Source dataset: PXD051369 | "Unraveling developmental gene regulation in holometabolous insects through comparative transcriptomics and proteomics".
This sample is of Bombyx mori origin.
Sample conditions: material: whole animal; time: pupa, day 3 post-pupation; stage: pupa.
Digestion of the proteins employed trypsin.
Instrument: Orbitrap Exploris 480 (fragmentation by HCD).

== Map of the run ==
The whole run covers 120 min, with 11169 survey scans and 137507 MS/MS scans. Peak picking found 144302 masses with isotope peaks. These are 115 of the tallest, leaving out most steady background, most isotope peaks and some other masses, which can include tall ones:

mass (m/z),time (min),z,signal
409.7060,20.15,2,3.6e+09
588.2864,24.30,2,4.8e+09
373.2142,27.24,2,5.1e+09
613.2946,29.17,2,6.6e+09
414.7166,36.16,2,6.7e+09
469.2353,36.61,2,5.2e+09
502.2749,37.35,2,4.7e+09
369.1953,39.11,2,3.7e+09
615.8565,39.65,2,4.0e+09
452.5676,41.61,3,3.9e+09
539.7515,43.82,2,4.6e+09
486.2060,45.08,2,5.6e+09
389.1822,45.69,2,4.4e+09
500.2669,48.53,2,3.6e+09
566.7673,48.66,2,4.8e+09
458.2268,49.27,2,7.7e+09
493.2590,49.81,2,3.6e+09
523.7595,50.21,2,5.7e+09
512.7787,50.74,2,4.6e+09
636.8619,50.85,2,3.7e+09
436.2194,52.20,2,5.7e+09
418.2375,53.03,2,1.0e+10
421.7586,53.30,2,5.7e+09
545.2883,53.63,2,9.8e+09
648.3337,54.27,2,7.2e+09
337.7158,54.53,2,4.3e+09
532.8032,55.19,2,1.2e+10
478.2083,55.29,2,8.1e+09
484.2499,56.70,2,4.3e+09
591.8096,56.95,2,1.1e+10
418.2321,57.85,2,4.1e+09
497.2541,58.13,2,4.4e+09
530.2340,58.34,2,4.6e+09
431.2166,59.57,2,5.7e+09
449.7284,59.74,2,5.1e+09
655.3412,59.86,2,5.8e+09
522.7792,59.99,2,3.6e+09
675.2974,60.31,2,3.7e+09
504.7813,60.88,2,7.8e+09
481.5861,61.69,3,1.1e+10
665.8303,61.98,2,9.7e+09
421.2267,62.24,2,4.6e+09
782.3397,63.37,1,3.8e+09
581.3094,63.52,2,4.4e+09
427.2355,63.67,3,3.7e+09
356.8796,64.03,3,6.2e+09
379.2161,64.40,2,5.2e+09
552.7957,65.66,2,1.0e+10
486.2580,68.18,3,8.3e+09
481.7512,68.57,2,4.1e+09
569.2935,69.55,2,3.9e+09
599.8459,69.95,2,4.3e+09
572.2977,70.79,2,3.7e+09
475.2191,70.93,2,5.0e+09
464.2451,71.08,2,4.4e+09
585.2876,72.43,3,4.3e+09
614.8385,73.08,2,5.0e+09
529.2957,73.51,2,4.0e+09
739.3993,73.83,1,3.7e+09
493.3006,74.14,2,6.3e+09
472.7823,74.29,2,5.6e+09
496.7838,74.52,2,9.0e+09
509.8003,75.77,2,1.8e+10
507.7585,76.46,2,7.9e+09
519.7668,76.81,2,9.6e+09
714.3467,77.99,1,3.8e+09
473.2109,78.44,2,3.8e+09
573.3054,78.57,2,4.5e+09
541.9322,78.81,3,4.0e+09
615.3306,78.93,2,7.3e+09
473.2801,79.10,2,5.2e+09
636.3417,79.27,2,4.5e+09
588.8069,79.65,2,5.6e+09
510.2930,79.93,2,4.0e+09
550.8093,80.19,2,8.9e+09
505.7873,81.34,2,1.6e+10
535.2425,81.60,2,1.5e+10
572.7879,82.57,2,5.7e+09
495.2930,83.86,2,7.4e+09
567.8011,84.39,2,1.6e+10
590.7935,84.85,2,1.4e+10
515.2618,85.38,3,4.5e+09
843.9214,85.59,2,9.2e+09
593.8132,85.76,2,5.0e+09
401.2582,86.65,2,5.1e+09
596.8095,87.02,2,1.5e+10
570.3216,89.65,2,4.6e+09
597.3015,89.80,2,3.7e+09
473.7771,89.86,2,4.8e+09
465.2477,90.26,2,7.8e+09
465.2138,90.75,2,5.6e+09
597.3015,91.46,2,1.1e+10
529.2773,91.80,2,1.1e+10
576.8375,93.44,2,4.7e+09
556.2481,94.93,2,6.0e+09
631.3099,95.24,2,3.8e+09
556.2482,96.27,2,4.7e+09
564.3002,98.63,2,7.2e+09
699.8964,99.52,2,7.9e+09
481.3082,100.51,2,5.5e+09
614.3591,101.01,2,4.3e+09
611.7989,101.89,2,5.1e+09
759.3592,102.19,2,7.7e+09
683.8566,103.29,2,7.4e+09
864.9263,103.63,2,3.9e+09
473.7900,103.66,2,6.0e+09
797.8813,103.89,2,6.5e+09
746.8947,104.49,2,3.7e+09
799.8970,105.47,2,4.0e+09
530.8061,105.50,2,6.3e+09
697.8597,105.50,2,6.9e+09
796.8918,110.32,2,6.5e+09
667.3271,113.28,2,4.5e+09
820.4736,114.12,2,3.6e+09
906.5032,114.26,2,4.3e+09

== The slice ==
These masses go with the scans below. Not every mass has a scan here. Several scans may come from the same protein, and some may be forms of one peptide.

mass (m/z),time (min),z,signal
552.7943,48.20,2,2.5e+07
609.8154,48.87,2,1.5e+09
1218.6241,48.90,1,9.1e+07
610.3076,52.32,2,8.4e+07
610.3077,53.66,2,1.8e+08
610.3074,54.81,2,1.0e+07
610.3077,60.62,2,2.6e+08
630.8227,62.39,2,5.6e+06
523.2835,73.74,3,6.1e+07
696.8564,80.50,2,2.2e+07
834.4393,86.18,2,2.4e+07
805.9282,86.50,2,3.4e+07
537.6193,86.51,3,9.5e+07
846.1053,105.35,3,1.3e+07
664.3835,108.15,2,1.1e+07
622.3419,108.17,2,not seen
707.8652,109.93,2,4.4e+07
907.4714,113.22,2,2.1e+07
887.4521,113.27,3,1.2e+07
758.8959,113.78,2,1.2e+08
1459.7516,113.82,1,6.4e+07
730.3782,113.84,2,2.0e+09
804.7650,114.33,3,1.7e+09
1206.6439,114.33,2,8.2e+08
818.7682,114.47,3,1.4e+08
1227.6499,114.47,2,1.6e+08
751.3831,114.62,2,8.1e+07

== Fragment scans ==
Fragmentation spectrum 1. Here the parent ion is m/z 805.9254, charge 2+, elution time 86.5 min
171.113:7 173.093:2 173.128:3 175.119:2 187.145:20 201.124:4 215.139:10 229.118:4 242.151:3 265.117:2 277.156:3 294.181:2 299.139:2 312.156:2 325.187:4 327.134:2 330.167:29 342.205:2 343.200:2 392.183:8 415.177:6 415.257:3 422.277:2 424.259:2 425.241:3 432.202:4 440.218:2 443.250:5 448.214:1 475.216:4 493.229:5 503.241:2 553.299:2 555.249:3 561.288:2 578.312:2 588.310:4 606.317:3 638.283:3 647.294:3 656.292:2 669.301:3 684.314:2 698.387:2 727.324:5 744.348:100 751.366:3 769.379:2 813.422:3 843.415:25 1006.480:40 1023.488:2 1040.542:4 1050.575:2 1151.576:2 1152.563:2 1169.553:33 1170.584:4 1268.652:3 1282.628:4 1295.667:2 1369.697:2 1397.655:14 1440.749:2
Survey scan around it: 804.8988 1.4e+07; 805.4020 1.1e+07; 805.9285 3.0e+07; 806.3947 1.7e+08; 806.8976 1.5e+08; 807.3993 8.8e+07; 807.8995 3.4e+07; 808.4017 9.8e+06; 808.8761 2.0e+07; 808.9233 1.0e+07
Suggested sequence: GLATVENLDFEKFK (90%)
Peak assignments: 294.181 (y2), 422.277 (y3), 698.387 (y5), 813.422 (y6), 1040.542 (y8), 1268.652 (y10), 1369.697 (y11), 1440.749 (y12), 171.113 (b2), 242.151 (b3), 343.200 (b4), 277.156 (y2-NH3), 1151.576 (y9-H2O), 1152.563 (y9-NH3), 325.187 (b4-H2O), 424.259 (b5-H2O), 553.299 (b6-H2O)
Likely interfering peptide: TIDLYYVPGSAPC[Carbamidomethyl]R (2+, m/z 806.40): 175.119 (y1), 215.139 (b2), 330.167 (b3), 432.202 (y3), 443.250 (b4), 503.241 (y4), 606.317 (b5), 647.294 (y6), 744.348 (y7), 769.379 (b6), 843.415 (y8), 1006.480 (y9), 1282.628 (y11), 1397.655 (y12)

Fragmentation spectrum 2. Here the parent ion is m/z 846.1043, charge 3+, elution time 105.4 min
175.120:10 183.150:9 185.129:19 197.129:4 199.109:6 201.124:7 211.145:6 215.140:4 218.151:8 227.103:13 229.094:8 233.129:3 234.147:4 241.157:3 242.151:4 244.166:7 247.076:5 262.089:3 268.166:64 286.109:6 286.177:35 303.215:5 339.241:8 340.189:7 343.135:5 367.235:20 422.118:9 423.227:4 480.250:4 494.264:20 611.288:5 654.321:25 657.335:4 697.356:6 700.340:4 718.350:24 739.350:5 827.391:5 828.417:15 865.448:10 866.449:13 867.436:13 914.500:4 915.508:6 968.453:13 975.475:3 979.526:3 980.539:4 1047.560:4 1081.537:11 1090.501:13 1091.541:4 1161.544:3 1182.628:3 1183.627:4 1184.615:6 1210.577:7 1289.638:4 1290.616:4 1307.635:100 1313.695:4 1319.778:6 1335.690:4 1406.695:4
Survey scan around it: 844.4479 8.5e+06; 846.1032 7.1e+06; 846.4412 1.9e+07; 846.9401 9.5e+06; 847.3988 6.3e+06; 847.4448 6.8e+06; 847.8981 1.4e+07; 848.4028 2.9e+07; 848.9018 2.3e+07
Suggested sequence: NNNVIFNNAAKGLATVENLDFEK at M+1 (30%)
Peak assignments: 423.227 (y3), 1335.690 (y12), 1047.560 (y19++), 229.094 (b2), 343.135 (b3), 975.475 (y8-H2O), 1182.628 (b11-H2O), 1183.627 (b11-H2O isotope)

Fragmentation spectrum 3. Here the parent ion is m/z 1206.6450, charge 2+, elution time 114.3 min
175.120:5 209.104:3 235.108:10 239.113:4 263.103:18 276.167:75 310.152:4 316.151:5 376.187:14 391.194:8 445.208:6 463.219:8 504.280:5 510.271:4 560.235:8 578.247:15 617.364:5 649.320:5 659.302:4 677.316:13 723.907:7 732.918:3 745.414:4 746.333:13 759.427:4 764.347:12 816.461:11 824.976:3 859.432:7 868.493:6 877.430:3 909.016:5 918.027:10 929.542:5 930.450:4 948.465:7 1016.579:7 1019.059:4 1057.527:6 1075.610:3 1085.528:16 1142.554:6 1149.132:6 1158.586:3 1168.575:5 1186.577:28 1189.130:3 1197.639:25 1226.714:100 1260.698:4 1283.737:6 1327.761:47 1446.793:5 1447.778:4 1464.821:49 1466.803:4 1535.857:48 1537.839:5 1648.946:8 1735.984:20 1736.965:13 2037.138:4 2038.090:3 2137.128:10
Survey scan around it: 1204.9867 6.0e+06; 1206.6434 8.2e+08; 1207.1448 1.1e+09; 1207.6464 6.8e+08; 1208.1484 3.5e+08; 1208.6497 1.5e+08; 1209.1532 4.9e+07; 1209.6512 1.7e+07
Suggested sequence: DFLSDVSIAHTPLSLAQLLDTR (99%)
Peak assignments: 175.120 (y1), 276.167 (y2), 391.194 (y3), 504.280 (y4), 617.364 (y5), 816.461 (y7), 929.542 (y8), 1016.579 (y9), 1226.714 (y11), 1327.761 (y12), 1464.821 (y13), 732.918 (y13++), 1535.857 (y14), 1648.946 (y15), 824.976 (y15++), 1735.984 (y16), 868.493 (y16++), 918.027 (y17++), 1019.059 (y19++), 1149.132 (y21++), 263.103 (b2), 376.187 (b3), 463.219 (b4), 578.247 (b5), 677.316 (b6), 764.347 (b7), 877.430 (b8), 948.465 (b9), 1085.528 (b10), 1186.577 (b11), 2137.128 (b20), 723.907 (y13-H2O++), 759.427 (y14-H2O++), 909.016 (y17-H2O++), 445.208 (b4-H2O), 560.235 (b5-H2O), 659.302 (b6-H2O), 746.333 (b7-H2O), 930.450 (b9-H2O), 1168.575 (b11-H2O), 235.108 (a2), 649.320 (a6), 1057.527 (a10), 1158.586 (a11), 1197.639 (prec-H2O++), 209.104 (internal-AH), 239.113 (internal-HT), 310.152 (internal-AHT), 316.151 (internal-LSD)

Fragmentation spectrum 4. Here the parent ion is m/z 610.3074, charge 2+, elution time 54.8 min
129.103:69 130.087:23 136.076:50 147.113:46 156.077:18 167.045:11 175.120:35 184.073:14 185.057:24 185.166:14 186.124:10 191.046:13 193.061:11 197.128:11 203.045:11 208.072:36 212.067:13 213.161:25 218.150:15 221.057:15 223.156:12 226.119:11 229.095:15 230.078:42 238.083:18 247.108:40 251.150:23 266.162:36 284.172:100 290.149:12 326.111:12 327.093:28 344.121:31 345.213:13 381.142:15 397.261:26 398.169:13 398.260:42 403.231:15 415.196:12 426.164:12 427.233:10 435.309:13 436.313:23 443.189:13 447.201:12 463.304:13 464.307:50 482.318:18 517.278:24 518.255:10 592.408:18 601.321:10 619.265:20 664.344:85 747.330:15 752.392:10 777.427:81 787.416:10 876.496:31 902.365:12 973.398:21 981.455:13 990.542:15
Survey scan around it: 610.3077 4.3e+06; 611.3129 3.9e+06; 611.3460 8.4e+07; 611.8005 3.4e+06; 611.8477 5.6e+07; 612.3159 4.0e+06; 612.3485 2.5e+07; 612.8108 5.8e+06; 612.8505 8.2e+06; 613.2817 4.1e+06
Suggested sequence: NN[Deamidated]NVIFNNAAK (70%) / N[Deamidated]NNVIFNNAAK (25%)
Peak assignments, taking the likeliest candidate: 147.113 (y1), 218.150 (y2), 403.231 (y4), 517.278 (y5), 664.344 (y6), 777.427 (y7), 876.496 (y8), 990.542 (y9), 230.078 (b2), 344.121 (b3), 443.189 (b4), 129.103 (y1-H2O), 130.087 (y1-NH3), 212.067 (b2-H2O), 326.111 (b3-H2O), 327.093 (b3-NH3), 426.164 (b4-NH3), 415.196 (a4), 447.201 (internal-FNNA)

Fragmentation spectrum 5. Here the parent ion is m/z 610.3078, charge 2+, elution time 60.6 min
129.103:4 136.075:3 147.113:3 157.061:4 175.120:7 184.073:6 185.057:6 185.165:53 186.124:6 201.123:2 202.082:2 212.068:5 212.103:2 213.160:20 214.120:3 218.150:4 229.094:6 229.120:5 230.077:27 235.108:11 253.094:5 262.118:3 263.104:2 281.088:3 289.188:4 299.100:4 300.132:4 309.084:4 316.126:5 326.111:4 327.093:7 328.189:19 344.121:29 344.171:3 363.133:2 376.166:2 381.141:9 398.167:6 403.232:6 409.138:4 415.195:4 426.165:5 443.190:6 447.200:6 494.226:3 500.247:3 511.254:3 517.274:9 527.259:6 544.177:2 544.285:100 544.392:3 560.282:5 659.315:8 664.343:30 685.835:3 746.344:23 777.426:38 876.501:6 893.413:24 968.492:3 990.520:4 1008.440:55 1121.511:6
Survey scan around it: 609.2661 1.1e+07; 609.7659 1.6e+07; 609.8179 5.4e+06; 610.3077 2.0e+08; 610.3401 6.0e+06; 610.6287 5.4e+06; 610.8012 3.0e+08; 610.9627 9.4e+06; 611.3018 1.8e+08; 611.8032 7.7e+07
Suggested sequence: NN[Deamidated]NVIFNNAAK (65%) / N[Deamidated]NNVIFNNAAK (20%) / NNN[Deamidated]VIFNNAAK (10%)
Peak assignments, taking the likeliest candidate: 147.113 (y1), 218.150 (y2), 289.188 (y3), 403.232 (y4), 517.274 (y5), 664.343 (y6), 777.426 (y7), 876.501 (y8), 230.077 (b2), 344.121 (b3), 443.190 (b4), 129.103 (y1-H2O), 201.123 (y2-NH3), 500.247 (y5-NH3), 212.068 (b2-H2O), 326.111 (b3-H2O), 327.093 (b3-NH3), 426.165 (b4-NH3), 202.082 (a2), 316.126 (a3), 415.195 (a4), 300.132 (internal-NNA), 447.200 (internal-FNNA)

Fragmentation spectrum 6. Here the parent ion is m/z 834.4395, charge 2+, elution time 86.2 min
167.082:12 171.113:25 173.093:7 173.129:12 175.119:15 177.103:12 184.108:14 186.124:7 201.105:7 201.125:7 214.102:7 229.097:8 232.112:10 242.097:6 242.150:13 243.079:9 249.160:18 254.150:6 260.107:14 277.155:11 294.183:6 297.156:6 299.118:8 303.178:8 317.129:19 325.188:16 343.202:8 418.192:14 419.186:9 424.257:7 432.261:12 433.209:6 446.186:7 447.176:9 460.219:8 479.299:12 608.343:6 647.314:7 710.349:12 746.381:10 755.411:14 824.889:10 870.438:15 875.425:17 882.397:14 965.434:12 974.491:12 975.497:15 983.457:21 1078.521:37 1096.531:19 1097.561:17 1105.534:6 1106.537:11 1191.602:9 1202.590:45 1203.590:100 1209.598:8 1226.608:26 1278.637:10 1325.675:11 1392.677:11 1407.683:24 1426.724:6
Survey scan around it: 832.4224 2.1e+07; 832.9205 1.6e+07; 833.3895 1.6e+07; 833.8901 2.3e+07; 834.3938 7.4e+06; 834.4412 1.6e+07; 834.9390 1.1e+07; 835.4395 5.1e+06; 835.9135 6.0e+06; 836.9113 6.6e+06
Against scan 1, this peptide measures about 57.03 Da heavier. The peaks in common include that scan's b2, b3, b4 and y2. Moved by the same mass: scan 1's y3 to 479.299, y5 to 755.411, y6 to 870.438, y8 to 1097.561, y10 to 1325.675.
Suggested sequence: GLATVENLDFEK[Carbamidomethyl]FK (75%)
Peak assignments: 294.183 (y2), 479.299 (y3), 608.343 (y4), 755.411 (y5), 870.438 (y6), 1097.561 (y8), 1226.608 (y9), 1325.675 (y10), 1426.724 (y11), 171.113 (b2), 242.150 (b3), 343.202 (b4), 277.155 (y2-NH3), 325.188 (b4-H2O), 424.257 (b5-H2O)

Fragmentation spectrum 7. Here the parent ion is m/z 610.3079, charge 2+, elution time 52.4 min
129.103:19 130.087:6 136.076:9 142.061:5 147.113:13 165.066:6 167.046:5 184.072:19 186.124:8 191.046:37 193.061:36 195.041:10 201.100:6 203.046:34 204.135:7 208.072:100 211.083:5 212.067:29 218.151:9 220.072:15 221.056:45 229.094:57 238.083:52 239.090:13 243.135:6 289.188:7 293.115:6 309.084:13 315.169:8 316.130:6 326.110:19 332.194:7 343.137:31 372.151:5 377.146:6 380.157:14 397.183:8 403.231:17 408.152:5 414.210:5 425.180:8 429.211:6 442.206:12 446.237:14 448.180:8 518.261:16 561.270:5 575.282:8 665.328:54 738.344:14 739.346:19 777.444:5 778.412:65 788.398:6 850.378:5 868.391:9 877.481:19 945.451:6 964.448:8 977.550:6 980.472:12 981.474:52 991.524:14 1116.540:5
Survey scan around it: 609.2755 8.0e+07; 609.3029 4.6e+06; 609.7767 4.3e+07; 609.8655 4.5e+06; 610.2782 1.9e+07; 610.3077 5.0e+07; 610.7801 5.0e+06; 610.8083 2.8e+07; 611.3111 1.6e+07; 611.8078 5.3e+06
Suggested sequence: NNNVIFN[Deamidated]NAAK (95%)
Peak assignments: 147.113 (y1), 218.151 (y2), 289.188 (y3), 403.231 (y4), 518.261 (y5), 665.328 (y6), 778.412 (y7), 877.481 (y8), 991.524 (y9), 229.094 (b2), 343.137 (b3), 442.206 (b4), 129.103 (y1-H2O), 130.087 (y1-NH3), 211.083 (b2-H2O), 212.067 (b2-NH3), 326.110 (b3-NH3), 425.180 (b4-NH3), 201.100 (a2), 414.210 (a4), 372.151 (internal-N[Deamidated]NAA), 377.146 (internal-FN[Deamidated]N)

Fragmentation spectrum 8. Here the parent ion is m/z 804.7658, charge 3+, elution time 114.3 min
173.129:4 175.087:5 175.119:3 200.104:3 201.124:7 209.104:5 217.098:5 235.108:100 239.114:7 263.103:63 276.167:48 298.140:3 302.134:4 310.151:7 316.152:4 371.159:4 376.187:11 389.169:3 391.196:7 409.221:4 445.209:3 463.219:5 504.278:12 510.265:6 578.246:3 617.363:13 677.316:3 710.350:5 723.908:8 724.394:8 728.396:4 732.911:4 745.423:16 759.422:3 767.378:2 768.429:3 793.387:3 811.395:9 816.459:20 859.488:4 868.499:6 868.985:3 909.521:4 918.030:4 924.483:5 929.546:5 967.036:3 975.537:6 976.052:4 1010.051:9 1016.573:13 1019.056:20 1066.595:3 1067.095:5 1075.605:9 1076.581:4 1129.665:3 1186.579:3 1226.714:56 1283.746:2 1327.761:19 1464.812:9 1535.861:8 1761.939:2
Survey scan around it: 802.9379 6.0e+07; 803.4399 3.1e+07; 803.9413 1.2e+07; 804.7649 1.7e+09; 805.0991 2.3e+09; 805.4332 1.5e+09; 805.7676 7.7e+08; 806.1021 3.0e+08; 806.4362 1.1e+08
The same neutral mass as scan 3, in a different charge state and at about the same time. Recurring here: that scan's y11, y12, y13, y13++, y14, y16++, y17++ and y19++.
Suggested sequence: DFLSDVSIAHTPLSLAQLLDTR (99%)
Peak assignments: 175.119 (y1), 276.167 (y2), 391.196 (y3), 504.278 (y4), 617.363 (y5), 745.423 (y6), 816.459 (y7), 929.546 (y8), 1016.573 (y9), 1129.665 (y10), 1226.714 (y11), 1327.761 (y12), 1464.812 (y13), 732.911 (y13++), 1535.861 (y14), 768.429 (y14++), 868.499 (y16++), 918.030 (y17++), 975.537 (y18++), 1019.056 (y19++), 1075.605 (y20++), 263.103 (b2), 376.187 (b3), 463.219 (b4), 578.246 (b5), 677.316 (b6), 1186.579 (b11), 728.396 (y6-NH3), 723.908 (y13-H2O++), 724.394 (y13-NH3++), 759.422 (y14-H2O++), 859.488 (y16-H2O++), 909.521 (y17-NH3++), 967.036 (y18-NH3++), 1010.051 (y19-H2O++), 1066.595 (y20-H2O++), 1067.095 (y20-NH3++), 445.209 (b4-H2O), 235.108 (a2), 173.129 (internal-LS-CO), 200.104 (internal-AQ), 201.124 (internal-LS), 209.104 (internal-AH), 239.114 (internal-HT), 298.140 (internal-LSD-H2O), 302.134 (internal-SDV), 310.151 (internal-AHT), 316.152 (internal-LSD), 389.169 (internal-SDVS), 409.221 (internal-SIAH)

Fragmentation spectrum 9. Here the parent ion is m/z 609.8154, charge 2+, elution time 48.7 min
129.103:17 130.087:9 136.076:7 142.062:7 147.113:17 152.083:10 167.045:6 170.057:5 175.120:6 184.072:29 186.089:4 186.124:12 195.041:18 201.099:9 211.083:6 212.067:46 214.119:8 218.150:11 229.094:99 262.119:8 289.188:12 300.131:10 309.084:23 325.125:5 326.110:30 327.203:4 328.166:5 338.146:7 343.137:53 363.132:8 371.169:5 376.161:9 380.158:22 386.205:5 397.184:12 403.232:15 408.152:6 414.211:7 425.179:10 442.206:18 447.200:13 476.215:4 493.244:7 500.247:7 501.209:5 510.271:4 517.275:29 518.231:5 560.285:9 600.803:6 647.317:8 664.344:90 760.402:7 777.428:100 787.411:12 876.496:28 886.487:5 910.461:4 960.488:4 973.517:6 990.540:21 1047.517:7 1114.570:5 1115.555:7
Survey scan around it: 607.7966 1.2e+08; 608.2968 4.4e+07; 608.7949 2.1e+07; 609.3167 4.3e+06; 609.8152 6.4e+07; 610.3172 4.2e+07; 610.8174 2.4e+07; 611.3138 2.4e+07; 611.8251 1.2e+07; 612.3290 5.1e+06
Against scan 7, this peptide measures about 0.99 Da lighter. Recurring here: that scan's b2, b3, b4, y1, y2, y3 and y4. Moved by the same mass: scan 7's y5 to 517.275, y6 to 664.344, y7 to 777.428, y8 to 876.496, y9 to 990.540.
Suggested sequence: NNNVIFNNAAK (99%)
Peak assignments: 147.113 (y1), 218.150 (y2), 289.188 (y3), 403.232 (y4), 517.275 (y5), 664.344 (y6), 777.428 (y7), 876.496 (y8), 990.540 (y9), 229.094 (b2), 343.137 (b3), 442.206 (b4), 129.103 (y1-H2O), 130.087 (y1-NH3), 386.205 (y4-NH3), 500.247 (y5-NH3), 647.317 (y6-NH3), 760.402 (y7-NH3), 973.517 (y9-NH3), 211.083 (b2-H2O), 212.067 (b2-NH3), 325.125 (b3-H2O), 326.110 (b3-NH3), 425.179 (b4-NH3), 201.099 (a2), 414.211 (a4), 186.089 (internal-NA), 186.124 (internal-NV-CO), 214.119 (internal-NV), 262.119 (internal-FN), 300.131 (internal-NNA), 327.203 (internal-NVI), 371.169 (internal-NNAA), 376.161 (internal-FNN), 447.200 (internal-FNNA)

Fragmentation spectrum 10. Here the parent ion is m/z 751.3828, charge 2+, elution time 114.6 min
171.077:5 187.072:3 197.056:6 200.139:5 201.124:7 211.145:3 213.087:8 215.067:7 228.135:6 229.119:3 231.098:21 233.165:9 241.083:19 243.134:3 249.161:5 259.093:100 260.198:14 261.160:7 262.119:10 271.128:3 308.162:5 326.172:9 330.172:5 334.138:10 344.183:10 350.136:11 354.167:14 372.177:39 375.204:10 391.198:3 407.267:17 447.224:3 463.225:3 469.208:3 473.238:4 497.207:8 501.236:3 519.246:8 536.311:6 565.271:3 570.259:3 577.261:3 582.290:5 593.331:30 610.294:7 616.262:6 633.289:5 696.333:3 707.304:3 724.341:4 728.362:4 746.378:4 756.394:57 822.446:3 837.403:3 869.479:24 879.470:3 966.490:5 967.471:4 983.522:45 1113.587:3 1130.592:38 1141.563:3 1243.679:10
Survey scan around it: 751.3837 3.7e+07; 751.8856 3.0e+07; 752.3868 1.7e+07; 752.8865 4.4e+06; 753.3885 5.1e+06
Suggested sequence: [Acetyl]-TDLFNIYGEFLK (80%)
Peak assignments: 260.198 (y2), 407.267 (y3), 536.311 (y4), 593.331 (y5), 756.394 (y6), 869.479 (y7), 983.522 (y8), 1130.592 (y9), 1243.679 (y10), 259.093 (b2), 372.177 (b3), 519.246 (b4), 633.289 (b5), 746.378 (b6), 966.490 (y8-NH3), 241.083 (b2-H2O), 354.167 (b3-H2O), 501.236 (b4-H2O), 616.262 (b5-NH3), 728.362 (b6-H2O), 231.098 (a2), 344.183 (a3), 187.072 (internal-GE), 200.139 (internal-NI-CO), 201.124 (internal-DL-CO), 228.135 (internal-NI), 229.119 (internal-DL), 233.165 (internal-LF-CO), 261.160 (internal-LF), 262.119 (internal-FN), 334.138 (internal-GEF), 350.136 (internal-YGE), 375.204 (internal-LFN), 391.198 (internal-NIY), 447.224 (internal-GEFL), 497.207 (internal-YGEF)

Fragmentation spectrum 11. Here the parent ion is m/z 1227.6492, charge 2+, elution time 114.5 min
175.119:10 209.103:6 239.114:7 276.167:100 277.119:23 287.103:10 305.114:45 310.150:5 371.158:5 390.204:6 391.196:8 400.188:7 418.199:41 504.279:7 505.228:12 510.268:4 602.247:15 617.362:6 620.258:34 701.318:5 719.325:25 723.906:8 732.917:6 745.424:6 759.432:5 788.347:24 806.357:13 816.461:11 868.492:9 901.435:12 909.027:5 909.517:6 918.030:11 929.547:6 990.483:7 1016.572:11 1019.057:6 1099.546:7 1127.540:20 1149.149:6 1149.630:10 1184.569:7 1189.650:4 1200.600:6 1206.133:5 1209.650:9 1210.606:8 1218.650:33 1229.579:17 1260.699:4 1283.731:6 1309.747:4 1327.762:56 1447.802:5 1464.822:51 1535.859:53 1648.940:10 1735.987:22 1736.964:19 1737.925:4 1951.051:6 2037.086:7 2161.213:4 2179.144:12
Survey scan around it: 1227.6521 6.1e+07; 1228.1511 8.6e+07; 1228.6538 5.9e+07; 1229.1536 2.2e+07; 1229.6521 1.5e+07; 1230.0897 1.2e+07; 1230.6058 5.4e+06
Relative to scan 8, the neutral mass is about 42.01 Da heavier. Shared peaks include scan 8's y9, y12, y13, y13++, y14, y16++, y17++ and y19++. Moved by the same mass: scan 8's b2 to 305.114, b3 to 418.199, b4 to 505.228, b5 to 620.258, b6 to 719.325.
Suggested sequence: [Acetyl]-DFLSDVSIAHTPLSLAQLLDTR (90%)
Peak assignments: 175.119 (y1), 276.167 (y2), 391.196 (y3), 504.279 (y4), 617.362 (y5), 745.424 (y6), 816.461 (y7), 929.547 (y8), 1016.572 (y9), 1327.762 (y12), 1464.822 (y13), 732.917 (y13++), 1535.859 (y14), 1648.940 (y15), 1735.987 (y16), 868.492 (y16++), 918.030 (y17++), 2037.086 (y19), 1019.057 (y19++), 305.114 (b2), 418.199 (b3), 505.228 (b4), 620.258 (b5), 719.325 (b6), 806.357 (b7), 990.483 (b9), 1127.540 (b10), 2179.144 (b20), 1309.747 (y12-H2O), 1447.802 (y13-NH3), 723.906 (y13-H2O++), 759.432 (y14-H2O++), 909.027 (y17-H2O++), 909.517 (y17-NH3++), 287.103 (b2-H2O), 400.188 (b3-H2O), 602.247 (b5-H2O), 701.318 (b6-H2O), 788.347 (b7-H2O), 901.435 (b8-H2O), 277.119 (a2), 390.204 (a3), 1099.546 (a10), 1218.650 (prec-H2O++), 209.103 (internal-AH), 239.114 (internal-HT), 310.150 (internal-AHT)

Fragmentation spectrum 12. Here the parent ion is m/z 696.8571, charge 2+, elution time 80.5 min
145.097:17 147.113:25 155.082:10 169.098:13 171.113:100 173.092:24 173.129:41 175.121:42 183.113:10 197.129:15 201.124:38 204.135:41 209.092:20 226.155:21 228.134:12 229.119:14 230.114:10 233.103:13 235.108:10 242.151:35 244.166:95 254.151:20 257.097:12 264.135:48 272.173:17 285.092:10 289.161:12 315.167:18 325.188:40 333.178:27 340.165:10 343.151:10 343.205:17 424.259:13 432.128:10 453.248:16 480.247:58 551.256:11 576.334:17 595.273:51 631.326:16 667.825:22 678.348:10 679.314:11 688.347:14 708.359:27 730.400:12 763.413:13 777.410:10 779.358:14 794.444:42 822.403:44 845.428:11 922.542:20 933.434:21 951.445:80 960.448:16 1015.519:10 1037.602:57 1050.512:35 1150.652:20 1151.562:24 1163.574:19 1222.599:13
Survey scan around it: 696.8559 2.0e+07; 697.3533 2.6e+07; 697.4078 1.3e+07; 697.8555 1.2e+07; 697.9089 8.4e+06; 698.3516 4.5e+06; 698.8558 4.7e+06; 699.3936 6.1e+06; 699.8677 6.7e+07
Against scan 1, this peptide measures about 218.14 Da lighter. The peaks in common include that scan's b2 and b3. Moved by the same mass: that scan's y3 to 204.135 (y1 here), y5 to 480.247 (y3 here), y6 to 595.273 (y4 here), y8 to 822.403 (y6 here), y10 to 1050.512 (y8 here).
Suggested sequence: GLATVENLDFEK[Carbamidomethyl] (55%) / GLATVENLDFE[Carbamidomethyl]K (20%)
Peak assignments, taking the likeliest candidate: 204.135 (y1), 333.178 (y2), 480.247 (y3), 595.273 (y4), 708.359 (y5), 822.403 (y6), 951.445 (y7), 1050.512 (y8), 1151.562 (y9), 1222.599 (y10), 171.113 (b2), 242.151 (b3), 315.167 (y2-H2O), 933.434 (y7-H2O), 325.188 (b4-H2O), 424.259 (b5-H2O), 688.347 (prec-NH3++), 145.097 (internal-AT-CO), 155.082 (internal-AT-H2O), 173.092 (internal-AT), 173.129 (internal-TV-CO), 183.113 (internal-TV-H2O), 201.124 (internal-TV), 228.134 (internal-NL), 229.119 (internal-VE)

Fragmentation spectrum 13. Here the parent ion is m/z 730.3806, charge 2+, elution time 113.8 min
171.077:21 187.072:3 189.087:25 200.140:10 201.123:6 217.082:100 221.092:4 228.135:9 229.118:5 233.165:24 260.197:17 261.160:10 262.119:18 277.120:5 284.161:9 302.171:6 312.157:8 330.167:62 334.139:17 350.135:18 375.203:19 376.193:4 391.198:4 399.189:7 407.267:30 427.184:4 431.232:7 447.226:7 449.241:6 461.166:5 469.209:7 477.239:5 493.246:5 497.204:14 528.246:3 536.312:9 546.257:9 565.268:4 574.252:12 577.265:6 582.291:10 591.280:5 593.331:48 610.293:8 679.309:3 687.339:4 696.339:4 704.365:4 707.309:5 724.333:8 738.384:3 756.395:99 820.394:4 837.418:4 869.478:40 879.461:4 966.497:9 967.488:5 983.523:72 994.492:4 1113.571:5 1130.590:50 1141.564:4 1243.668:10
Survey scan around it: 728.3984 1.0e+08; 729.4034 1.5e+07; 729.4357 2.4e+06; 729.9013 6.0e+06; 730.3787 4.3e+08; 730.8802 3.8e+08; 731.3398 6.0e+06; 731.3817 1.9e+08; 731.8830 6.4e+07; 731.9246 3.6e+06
Suggested sequence: TDLFNIYGEFLK (99%)
Peak assignments: 260.197 (y2), 407.267 (y3), 536.312 (y4), 593.331 (y5), 756.395 (y6), 869.478 (y7), 983.523 (y8), 1130.590 (y9), 1243.668 (y10), 217.082 (b2), 330.167 (b3), 477.239 (b4), 591.280 (b5), 704.365 (b6), 738.384 (y6-H2O), 966.497 (y8-NH3), 1113.571 (y9-NH3), 312.157 (b3-H2O), 574.252 (b5-NH3), 687.339 (b6-NH3), 189.087 (a2), 302.171 (a3), 449.241 (a4), 187.072 (internal-GE), 200.140 (internal-NI-CO), 201.123 (internal-DL-CO), 221.092 (internal-YG), 228.135 (internal-NI), 229.118 (internal-DL), 233.165 (internal-LF-CO), 261.160 (internal-LF), 262.119 (internal-FN), 277.120 (internal-EF), 334.139 (internal-GEF), 350.135 (internal-YGE), 375.203 (internal-LFN), 391.198 (internal-NIY), 447.226 (internal-GEFL), 497.204 (internal-YGEF)

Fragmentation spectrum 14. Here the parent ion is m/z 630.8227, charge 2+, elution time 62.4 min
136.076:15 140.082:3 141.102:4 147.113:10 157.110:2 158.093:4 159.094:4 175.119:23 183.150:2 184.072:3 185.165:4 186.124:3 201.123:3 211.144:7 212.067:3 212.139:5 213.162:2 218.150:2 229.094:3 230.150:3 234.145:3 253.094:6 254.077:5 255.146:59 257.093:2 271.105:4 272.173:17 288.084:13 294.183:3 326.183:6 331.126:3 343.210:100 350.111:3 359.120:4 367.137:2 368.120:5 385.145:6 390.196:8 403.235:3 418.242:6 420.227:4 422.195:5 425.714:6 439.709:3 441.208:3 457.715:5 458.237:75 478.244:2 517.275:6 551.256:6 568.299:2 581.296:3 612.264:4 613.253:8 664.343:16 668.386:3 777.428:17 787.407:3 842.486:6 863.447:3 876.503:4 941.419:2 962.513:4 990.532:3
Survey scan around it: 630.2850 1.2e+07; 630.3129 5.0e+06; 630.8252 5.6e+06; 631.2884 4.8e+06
Relative to scan 9, the neutral mass is about 42.01 Da heavier. The peaks in common include that scan's y1, y2, y4, y5, y6, y7, y8 and y9. Shifted by that mass: scan 9's b2 to 271.105, b3 to 385.145.
Suggested sequence: [Acetyl]-NNNVIFNNAAK (85%)
Peak assignments: 147.113 (y1), 218.150 (y2), 403.235 (y4), 517.275 (y5), 664.343 (y6), 777.428 (y7), 876.503 (y8), 990.532 (y9), 271.105 (b2), 385.145 (b3), 201.123 (y2-NH3), 253.094 (b2-H2O), 254.077 (b2-NH3), 367.137 (b3-H2O), 368.120 (b3-NH3)

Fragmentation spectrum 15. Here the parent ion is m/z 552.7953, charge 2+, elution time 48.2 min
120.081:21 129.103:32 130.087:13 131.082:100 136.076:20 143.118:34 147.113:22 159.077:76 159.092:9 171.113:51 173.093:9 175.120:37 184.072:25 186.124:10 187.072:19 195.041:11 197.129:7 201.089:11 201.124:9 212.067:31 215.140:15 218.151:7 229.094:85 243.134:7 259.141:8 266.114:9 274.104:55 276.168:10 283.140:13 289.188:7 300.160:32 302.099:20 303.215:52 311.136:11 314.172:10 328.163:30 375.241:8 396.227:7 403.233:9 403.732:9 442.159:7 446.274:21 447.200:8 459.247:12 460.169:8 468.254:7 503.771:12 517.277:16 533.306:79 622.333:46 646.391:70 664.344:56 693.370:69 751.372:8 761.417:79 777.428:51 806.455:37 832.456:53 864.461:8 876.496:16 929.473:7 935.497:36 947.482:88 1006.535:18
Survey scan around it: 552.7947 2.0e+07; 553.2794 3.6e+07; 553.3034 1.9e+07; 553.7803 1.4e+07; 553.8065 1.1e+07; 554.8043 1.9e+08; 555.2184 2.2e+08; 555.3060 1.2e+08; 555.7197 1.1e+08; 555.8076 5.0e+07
Against scan 9, this peptide measures about 114.04 Da lighter. Recurring here: scan 9's y1, y2, y3, y4, y5, y6, y7 and y8. Moved by the same mass: scan 9's b4 to 328.163 (b3 here).
Suggested sequence: NNVIFNNAAK (99%)
Peak assignments: 147.113 (y1), 218.151 (y2), 289.188 (y3), 403.233 (y4), 517.277 (y5), 259.141 (y5++), 664.344 (y6), 777.428 (y7), 876.496 (y8), 229.094 (b2), 328.163 (b3), 129.103 (y1-H2O), 130.087 (y1-NH3), 201.124 (y2-NH3), 212.067 (b2-NH3), 311.136 (b3-NH3), 447.200 (internal-FNNA), 120.081 (immonium F)

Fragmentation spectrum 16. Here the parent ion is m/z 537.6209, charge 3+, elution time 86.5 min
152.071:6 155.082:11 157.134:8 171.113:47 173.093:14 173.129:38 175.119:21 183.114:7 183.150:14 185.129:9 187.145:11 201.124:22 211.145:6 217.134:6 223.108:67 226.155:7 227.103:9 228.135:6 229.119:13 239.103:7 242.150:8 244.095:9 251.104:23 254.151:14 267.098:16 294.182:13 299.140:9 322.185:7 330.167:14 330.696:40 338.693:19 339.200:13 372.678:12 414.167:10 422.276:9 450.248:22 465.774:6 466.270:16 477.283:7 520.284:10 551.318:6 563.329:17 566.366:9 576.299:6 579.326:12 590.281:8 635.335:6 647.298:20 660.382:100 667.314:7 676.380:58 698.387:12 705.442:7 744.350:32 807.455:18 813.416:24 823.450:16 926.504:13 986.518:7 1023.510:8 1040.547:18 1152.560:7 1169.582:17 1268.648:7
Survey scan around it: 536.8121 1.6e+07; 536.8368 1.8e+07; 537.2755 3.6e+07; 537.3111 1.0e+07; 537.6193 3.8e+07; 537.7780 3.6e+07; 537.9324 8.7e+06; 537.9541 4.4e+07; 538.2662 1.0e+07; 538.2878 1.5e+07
The same neutral mass as scan 1, at another charge and at about the same time. Shared peaks include that scan's b2, b3, y2, y3, y5, y6, y8 and y10.
Suggested sequence: GLATVENLDFEKFK (99%)
Peak assignments: 294.182 (y2), 422.276 (y3), 551.318 (y4), 698.387 (y5), 813.416 (y6), 926.504 (y7), 1040.547 (y8), 1169.582 (y9), 1268.648 (y10), 171.113 (b2), 242.150 (b3), 1023.510 (y8-NH3), 1152.560 (y9-NH3), 576.299 (y9-H2O++)

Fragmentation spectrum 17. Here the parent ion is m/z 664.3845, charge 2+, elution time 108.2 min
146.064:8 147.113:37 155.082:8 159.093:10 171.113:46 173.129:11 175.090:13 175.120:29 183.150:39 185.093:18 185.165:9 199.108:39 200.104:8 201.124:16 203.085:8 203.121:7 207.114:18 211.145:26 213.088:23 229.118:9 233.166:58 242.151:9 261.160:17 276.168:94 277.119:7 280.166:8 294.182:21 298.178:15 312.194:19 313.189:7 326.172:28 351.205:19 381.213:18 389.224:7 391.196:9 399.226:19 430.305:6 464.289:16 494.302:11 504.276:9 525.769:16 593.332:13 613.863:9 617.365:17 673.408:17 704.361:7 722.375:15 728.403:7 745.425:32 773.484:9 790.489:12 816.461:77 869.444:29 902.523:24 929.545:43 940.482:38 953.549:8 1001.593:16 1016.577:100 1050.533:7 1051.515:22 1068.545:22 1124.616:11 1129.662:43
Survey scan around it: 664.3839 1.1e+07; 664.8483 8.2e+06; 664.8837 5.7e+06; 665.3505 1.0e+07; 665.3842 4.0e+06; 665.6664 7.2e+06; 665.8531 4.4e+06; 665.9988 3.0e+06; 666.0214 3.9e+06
Relative to scan 3, this peptide measures about 1084.52 Da lighter. The peaks in common include that scan's y1, y2, y3, y4, y5, y7, y8 and y9.
Suggested sequence: TPLSLAQLLDTR (99%)
Peak assignments: 175.120 (y1), 276.168 (y2), 391.196 (y3), 504.276 (y4), 617.365 (y5), 745.425 (y6), 816.461 (y7), 929.545 (y8), 1016.577 (y9), 1129.662 (y10), 613.863 (y11++), 199.108 (b2), 312.194 (b3), 399.226 (b4), 728.403 (y6-NH3), 294.182 (b3-H2O), 381.213 (b4-H2O), 494.302 (b5-H2O), 171.113 (a2), 173.129 (internal-LS-CO), 183.150 (internal-PL-CO), 200.104 (internal-AQ), 201.124 (internal-LS), 211.145 (internal-PL), 229.118 (internal-LD), 242.151 (internal-QL), 280.166 (internal-PLS-H2O), 298.178 (internal-PLS), 313.189 (internal-LAQ)

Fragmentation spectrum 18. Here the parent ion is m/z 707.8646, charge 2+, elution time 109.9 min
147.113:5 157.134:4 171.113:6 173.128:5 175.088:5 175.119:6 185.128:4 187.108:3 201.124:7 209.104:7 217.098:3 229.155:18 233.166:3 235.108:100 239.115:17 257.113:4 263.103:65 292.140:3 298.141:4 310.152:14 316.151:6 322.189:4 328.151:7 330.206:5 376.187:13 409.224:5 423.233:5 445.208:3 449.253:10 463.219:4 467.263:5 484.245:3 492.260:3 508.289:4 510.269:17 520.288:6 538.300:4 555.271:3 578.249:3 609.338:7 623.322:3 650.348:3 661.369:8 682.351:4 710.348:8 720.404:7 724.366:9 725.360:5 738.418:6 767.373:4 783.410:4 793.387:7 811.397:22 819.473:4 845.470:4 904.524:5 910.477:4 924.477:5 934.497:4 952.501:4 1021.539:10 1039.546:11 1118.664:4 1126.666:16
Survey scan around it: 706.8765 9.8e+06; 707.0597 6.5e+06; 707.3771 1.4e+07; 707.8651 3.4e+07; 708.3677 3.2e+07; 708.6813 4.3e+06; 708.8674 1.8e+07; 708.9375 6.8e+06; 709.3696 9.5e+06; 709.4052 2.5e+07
Compared with scan 3, this peptide measures about 997.56 Da lighter. Recurring here: that scan's b2, b3, b4 and b5. Shifted by that mass: that scan's y11 to 229.155 (y2 here), y12 to 330.206 (y3 here), y13 to 467.263 (y4 here), y14 to 538.300 (y5 here), y16 to 738.418 (y7 here).
Suggested sequence: DFLSDVSIAHTPL (99%)
Peak assignments: 229.155 (y2), 330.206 (y3), 467.263 (y4), 538.300 (y5), 738.418 (y7), 1039.546 (y10), 650.348 (y12++), 263.103 (b2), 376.187 (b3), 463.219 (b4), 578.249 (b5), 449.253 (y4-H2O), 520.288 (y5-H2O), 720.404 (y7-H2O), 819.473 (y8-H2O), 934.497 (y9-H2O), 1021.539 (y10-H2O), 445.208 (b4-H2O), 235.108 (a2), 157.134 (internal-IA-CO), 173.128 (internal-LS-CO), 185.128 (internal-IA), 187.108 (internal-VS), 201.124 (internal-LS), 209.104 (internal-AH), 239.115 (internal-HT), 292.140 (internal-AHT-H2O), 298.141 (internal-LSD-H2O), 310.152 (internal-AHT), 316.151 (internal-LSD), 322.189 (internal-IAH), 409.224 (internal-SIAH), 423.233 (internal-IAHT)

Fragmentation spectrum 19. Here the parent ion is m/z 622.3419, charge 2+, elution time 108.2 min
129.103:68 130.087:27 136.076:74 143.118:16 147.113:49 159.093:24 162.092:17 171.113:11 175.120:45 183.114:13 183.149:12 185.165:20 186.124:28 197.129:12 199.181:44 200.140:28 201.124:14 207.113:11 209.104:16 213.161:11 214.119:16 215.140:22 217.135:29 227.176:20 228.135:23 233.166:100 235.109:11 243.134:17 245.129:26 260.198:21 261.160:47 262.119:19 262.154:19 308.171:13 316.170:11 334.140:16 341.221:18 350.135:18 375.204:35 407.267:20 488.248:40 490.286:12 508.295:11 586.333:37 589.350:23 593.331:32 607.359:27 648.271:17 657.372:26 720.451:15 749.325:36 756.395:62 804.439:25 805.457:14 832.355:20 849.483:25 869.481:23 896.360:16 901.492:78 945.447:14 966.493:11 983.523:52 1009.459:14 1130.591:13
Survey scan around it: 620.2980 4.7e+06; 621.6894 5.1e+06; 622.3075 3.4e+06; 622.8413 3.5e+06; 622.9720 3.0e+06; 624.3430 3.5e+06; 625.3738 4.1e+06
Against scan 13, the neutral mass is about 216.08 Da lighter. Recurring here: scan 13's y2, y3, y5, y6, y7, y8 and y9. Moved by the same mass: that scan's b4 to 261.160 (b2 here), b5 to 375.204 (b3 here).
Suggested sequence: LFNIYGEFLK (99%)
Peak assignments: 147.113 (y1), 260.198 (y2), 407.267 (y3), 593.331 (y5), 756.395 (y6), 869.481 (y7), 983.523 (y8), 1130.591 (y9), 261.160 (b2), 375.204 (b3), 129.103 (y1-H2O), 130.087 (y1-NH3), 966.493 (y8-NH3), 233.166 (a2), 334.140 (internal-GEF), 350.135 (internal-YGE), 136.076 (immonium Y)

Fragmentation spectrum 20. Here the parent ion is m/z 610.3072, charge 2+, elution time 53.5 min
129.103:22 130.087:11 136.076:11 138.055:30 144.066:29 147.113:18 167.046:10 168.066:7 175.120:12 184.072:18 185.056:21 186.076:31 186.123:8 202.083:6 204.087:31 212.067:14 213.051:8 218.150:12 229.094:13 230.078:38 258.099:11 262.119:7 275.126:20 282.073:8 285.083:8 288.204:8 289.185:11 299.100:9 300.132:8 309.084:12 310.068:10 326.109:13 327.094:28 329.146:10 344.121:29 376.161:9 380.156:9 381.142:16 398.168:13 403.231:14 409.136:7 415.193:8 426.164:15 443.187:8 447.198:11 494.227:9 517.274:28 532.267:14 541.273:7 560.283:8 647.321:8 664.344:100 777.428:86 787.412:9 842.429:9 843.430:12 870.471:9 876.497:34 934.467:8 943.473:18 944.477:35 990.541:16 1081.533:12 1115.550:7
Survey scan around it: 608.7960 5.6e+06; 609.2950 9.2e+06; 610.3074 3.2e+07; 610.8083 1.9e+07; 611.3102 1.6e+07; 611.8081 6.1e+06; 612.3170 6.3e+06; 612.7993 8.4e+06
Same precursor as scan 7. A modification may sit on another residue here, which would move the fragments between the two sites. Shared peaks include that scan's y1, y2, y3 and y4.
Suggested sequence: NN[Deamidated]NVIFNNAAK (60%) / N[Deamidated]NNVIFNNAAK (40%)
Peak assignments, taking the likeliest candidate: 147.113 (y1), 218.150 (y2), 289.185 (y3), 403.231 (y4), 517.274 (y5), 664.344 (y6), 777.428 (y7), 876.497 (y8), 990.541 (y9), 230.078 (b2), 344.121 (b3), 443.187 (b4), 129.103 (y1-H2O), 130.087 (y1-NH3), 647.321 (y6-NH3), 212.067 (b2-H2O), 213.051 (b2-NH3), 326.109 (b3-H2O), 327.094 (b3-NH3), 426.164 (b4-NH3), 202.083 (a2), 415.193 (a4), 229.094 (internal-NN), 262.119 (internal-FN), 300.132 (internal-NNA), 329.146 (internal-N[Deamidated]NV), 376.161 (internal-FNN), 447.198 (internal-FNNA)

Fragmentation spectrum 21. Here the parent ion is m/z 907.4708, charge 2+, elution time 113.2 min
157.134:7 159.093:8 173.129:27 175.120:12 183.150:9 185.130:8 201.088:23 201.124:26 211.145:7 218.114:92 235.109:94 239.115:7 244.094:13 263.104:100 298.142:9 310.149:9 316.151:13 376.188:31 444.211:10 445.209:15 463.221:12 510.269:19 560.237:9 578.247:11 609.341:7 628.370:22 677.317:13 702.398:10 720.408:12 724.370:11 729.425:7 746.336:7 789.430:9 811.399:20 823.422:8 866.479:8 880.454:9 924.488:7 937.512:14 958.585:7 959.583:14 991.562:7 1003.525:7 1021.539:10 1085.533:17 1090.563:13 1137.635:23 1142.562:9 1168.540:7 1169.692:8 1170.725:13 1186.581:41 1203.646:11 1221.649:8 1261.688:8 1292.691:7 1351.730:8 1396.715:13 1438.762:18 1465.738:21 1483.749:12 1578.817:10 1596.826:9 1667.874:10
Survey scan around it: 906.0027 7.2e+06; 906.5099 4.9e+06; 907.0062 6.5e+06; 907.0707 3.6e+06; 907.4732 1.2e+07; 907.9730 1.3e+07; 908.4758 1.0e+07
Relative to scan 18, the neutral mass is about 399.21 Da heavier. Shared peaks include that scan's b2, b3, b4 and b5. Shifted by that mass: that scan's y2 to 628.370 (y6 here), y3 to 729.425 (y7 here), y4 to 866.479 (y8 here), y5 to 937.512 (y9 here), y7 to 1137.635 (y11 here).
Suggested sequence: DFLSDVSIAHTPLSLAQ (99%)
Peak assignments: 218.114 (y2), 628.370 (y6), 729.425 (y7), 866.479 (y8), 937.512 (y9), 1137.635 (y11), 1351.730 (y13), 1438.762 (y14), 263.104 (b2), 376.188 (b3), 463.221 (b4), 578.247 (b5), 677.317 (b6), 1085.533 (b10), 1186.581 (b11), 1396.715 (b13), 1483.749 (b14), 1596.826 (b15), 1667.874 (b16), 201.088 (y2-NH3), 445.209 (b4-H2O), 560.237 (b5-H2O), 746.336 (b7-H2O), 1465.738 (b14-H2O), 1578.817 (b15-H2O), 235.109 (a2), 157.134 (internal-IA-CO), 173.129 (internal-LS-CO), 183.150 (internal-PL-CO), 185.130 (internal-IA), 201.124 (internal-LS), 211.145 (internal-PL), 239.115 (internal-HT), 298.142 (internal-LSD-H2O), 316.151 (internal-LSD)

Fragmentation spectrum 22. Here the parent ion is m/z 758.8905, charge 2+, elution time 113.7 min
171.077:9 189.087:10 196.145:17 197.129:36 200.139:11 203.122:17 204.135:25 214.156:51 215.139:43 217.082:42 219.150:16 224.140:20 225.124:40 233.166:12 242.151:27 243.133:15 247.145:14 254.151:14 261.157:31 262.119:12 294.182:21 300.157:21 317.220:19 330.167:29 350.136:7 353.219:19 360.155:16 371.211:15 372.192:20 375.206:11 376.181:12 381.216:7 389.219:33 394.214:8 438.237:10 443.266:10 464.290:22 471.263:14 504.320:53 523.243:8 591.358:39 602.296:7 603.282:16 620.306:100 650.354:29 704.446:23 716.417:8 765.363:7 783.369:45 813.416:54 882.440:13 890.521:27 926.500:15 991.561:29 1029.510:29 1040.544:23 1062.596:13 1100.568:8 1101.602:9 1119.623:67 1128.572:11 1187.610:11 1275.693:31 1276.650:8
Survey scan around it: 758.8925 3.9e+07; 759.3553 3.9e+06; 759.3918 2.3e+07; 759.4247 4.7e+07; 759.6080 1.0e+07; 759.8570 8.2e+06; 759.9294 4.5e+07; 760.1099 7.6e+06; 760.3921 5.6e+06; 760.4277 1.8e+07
Suggested sequence: unknown

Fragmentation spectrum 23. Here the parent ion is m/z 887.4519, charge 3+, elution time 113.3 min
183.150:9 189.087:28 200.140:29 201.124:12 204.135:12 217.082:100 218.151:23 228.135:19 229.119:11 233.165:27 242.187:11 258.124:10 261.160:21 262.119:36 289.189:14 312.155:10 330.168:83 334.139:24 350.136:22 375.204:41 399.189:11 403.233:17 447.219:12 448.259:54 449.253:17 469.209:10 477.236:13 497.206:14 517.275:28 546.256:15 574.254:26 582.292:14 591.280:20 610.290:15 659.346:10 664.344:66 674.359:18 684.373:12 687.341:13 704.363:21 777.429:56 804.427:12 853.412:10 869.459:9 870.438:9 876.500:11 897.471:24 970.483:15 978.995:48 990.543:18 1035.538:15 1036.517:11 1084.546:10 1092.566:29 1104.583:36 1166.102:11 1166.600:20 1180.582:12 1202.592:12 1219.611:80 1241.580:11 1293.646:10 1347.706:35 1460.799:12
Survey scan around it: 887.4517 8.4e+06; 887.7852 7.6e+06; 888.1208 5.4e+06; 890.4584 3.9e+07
Compared with scan 7, the neutral mass is about 1440.73 Da heavier. The peaks in common include that scan's y2, y3 and y4.
Suggested sequence: TDLFNIYGEFLKN[Deamidated]NNVIFNNAAK (90%) / TDLFNIYGEFLKNN[Deamidated]NVIFNNAAK (5%)
Peak assignments, taking the likeliest candidate: 218.151 (y2), 289.189 (y3), 403.233 (y4), 517.275 (y5), 664.344 (y6), 777.429 (y7), 876.500 (y8), 990.543 (y9), 1104.583 (y10), 1219.611 (y11), 1347.706 (y12), 674.359 (y12++), 1460.799 (y13), 804.427 (y14++), 897.471 (y16++), 978.995 (y17++), 1035.538 (y18++), 1092.566 (y19++), 1166.102 (y20++), 217.082 (b2), 330.168 (b3), 477.236 (b4), 591.280 (b5), 704.363 (b6), 200.140 (y2-H2O), 201.124 (y2-NH3), 1202.592 (y11-NH3), 970.483 (y17-NH3++), 312.155 (b3-H2O), 574.254 (b5-NH3), 687.341 (b6-NH3), 189.087 (a2), 228.135 (internal-NI), 229.119 (internal-DL), 233.165 (internal-LF-CO), 242.187 (internal-LK), 261.160 (internal-LF), 262.119 (internal-FN), 334.139 (internal-GEF), 350.136 (internal-YGE), 375.204 (internal-LFN), 497.206 (internal-YGEF), 1166.600 (y20++ isotope)

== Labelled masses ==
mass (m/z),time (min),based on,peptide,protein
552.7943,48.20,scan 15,NNVIFNNAAK,Transferrin (O97158)
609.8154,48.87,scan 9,NNNVIFNNAAK,Transferrin (O97158)
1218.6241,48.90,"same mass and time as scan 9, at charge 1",NNNVIFNNAAK,Transferrin (O97158)
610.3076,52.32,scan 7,NNNVIFN[Deamidated]NAAK,Transferrin (O97158)
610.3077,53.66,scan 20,NN[Deamidated]NVIFNNAAK (site uncertain),Transferrin (O97158)
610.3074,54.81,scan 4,NN[Deamidated]NVIFNNAAK (site uncertain),Transferrin (O97158)
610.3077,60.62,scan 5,NN[Deamidated]NVIFNNAAK (site uncertain),Transferrin (O97158)
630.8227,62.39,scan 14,[Acetyl]-NNNVIFNNAAK,Transferrin (O97158)
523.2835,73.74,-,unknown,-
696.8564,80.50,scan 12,GLATVENLDFEK[Carbamidomethyl] (uncertain),"Transferrin (O97158), if the peptide is right"
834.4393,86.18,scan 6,GLATVENLDFEK[Carbamidomethyl]FK (uncertain),"Transferrin (O97158), if the peptide is right"
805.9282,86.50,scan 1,GLATVENLDFEKFK,Transferrin (O97158)
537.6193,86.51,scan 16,GLATVENLDFEKFK,Transferrin (O97158)
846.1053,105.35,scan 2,NNNVIFNNAAKGLATVENLDFEK at M+1 (only a guess),"Transferrin (O97158), if the peptide is right"
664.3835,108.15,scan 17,TPLSLAQLLDTR,Transferrin (O97158)
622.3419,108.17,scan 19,LFNIYGEFLK,Transferrin (O97158)
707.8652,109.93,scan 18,DFLSDVSIAHTPL,Transferrin (O97158)
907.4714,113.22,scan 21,DFLSDVSIAHTPLSLAQ,Transferrin (O97158)
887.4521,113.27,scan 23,TDLFNIYGEFLKN[Deamidated]NNVIFNNAAK (site uncertain),Transferrin (O97158)
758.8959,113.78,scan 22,unknown,-
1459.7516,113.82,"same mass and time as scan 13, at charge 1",TDLFNIYGEFLK,Transferrin (O97158)
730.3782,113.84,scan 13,TDLFNIYGEFLK,Transferrin (O97158)
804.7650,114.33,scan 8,DFLSDVSIAHTPLSLAQLLDTR,Transferrin (O97158)
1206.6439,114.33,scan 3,DFLSDVSIAHTPLSLAQLLDTR,Transferrin (O97158)
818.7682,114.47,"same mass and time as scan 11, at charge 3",[Acetyl]-DFLSDVSIAHTPLSLAQLLDTR,Transferrin (O97158)
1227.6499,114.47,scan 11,[Acetyl]-DFLSDVSIAHTPLSLAQLLDTR,Transferrin (O97158)
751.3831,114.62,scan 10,[Acetyl]-TDLFNIYGEFLK (uncertain),"Transferrin (O97158), if the peptide is right"

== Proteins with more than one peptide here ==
- Scans 1, 3, 4, 5, 7, 8, 9, 11, 13, 14, 15, 16, 17, 18, 19, 20, 21 and 23: 10 peptides of Transferrin (692564, O97158). These scans cover residues 611-669 of its 681 residues. Scans 2, 6, 10 and 12 may belong here too.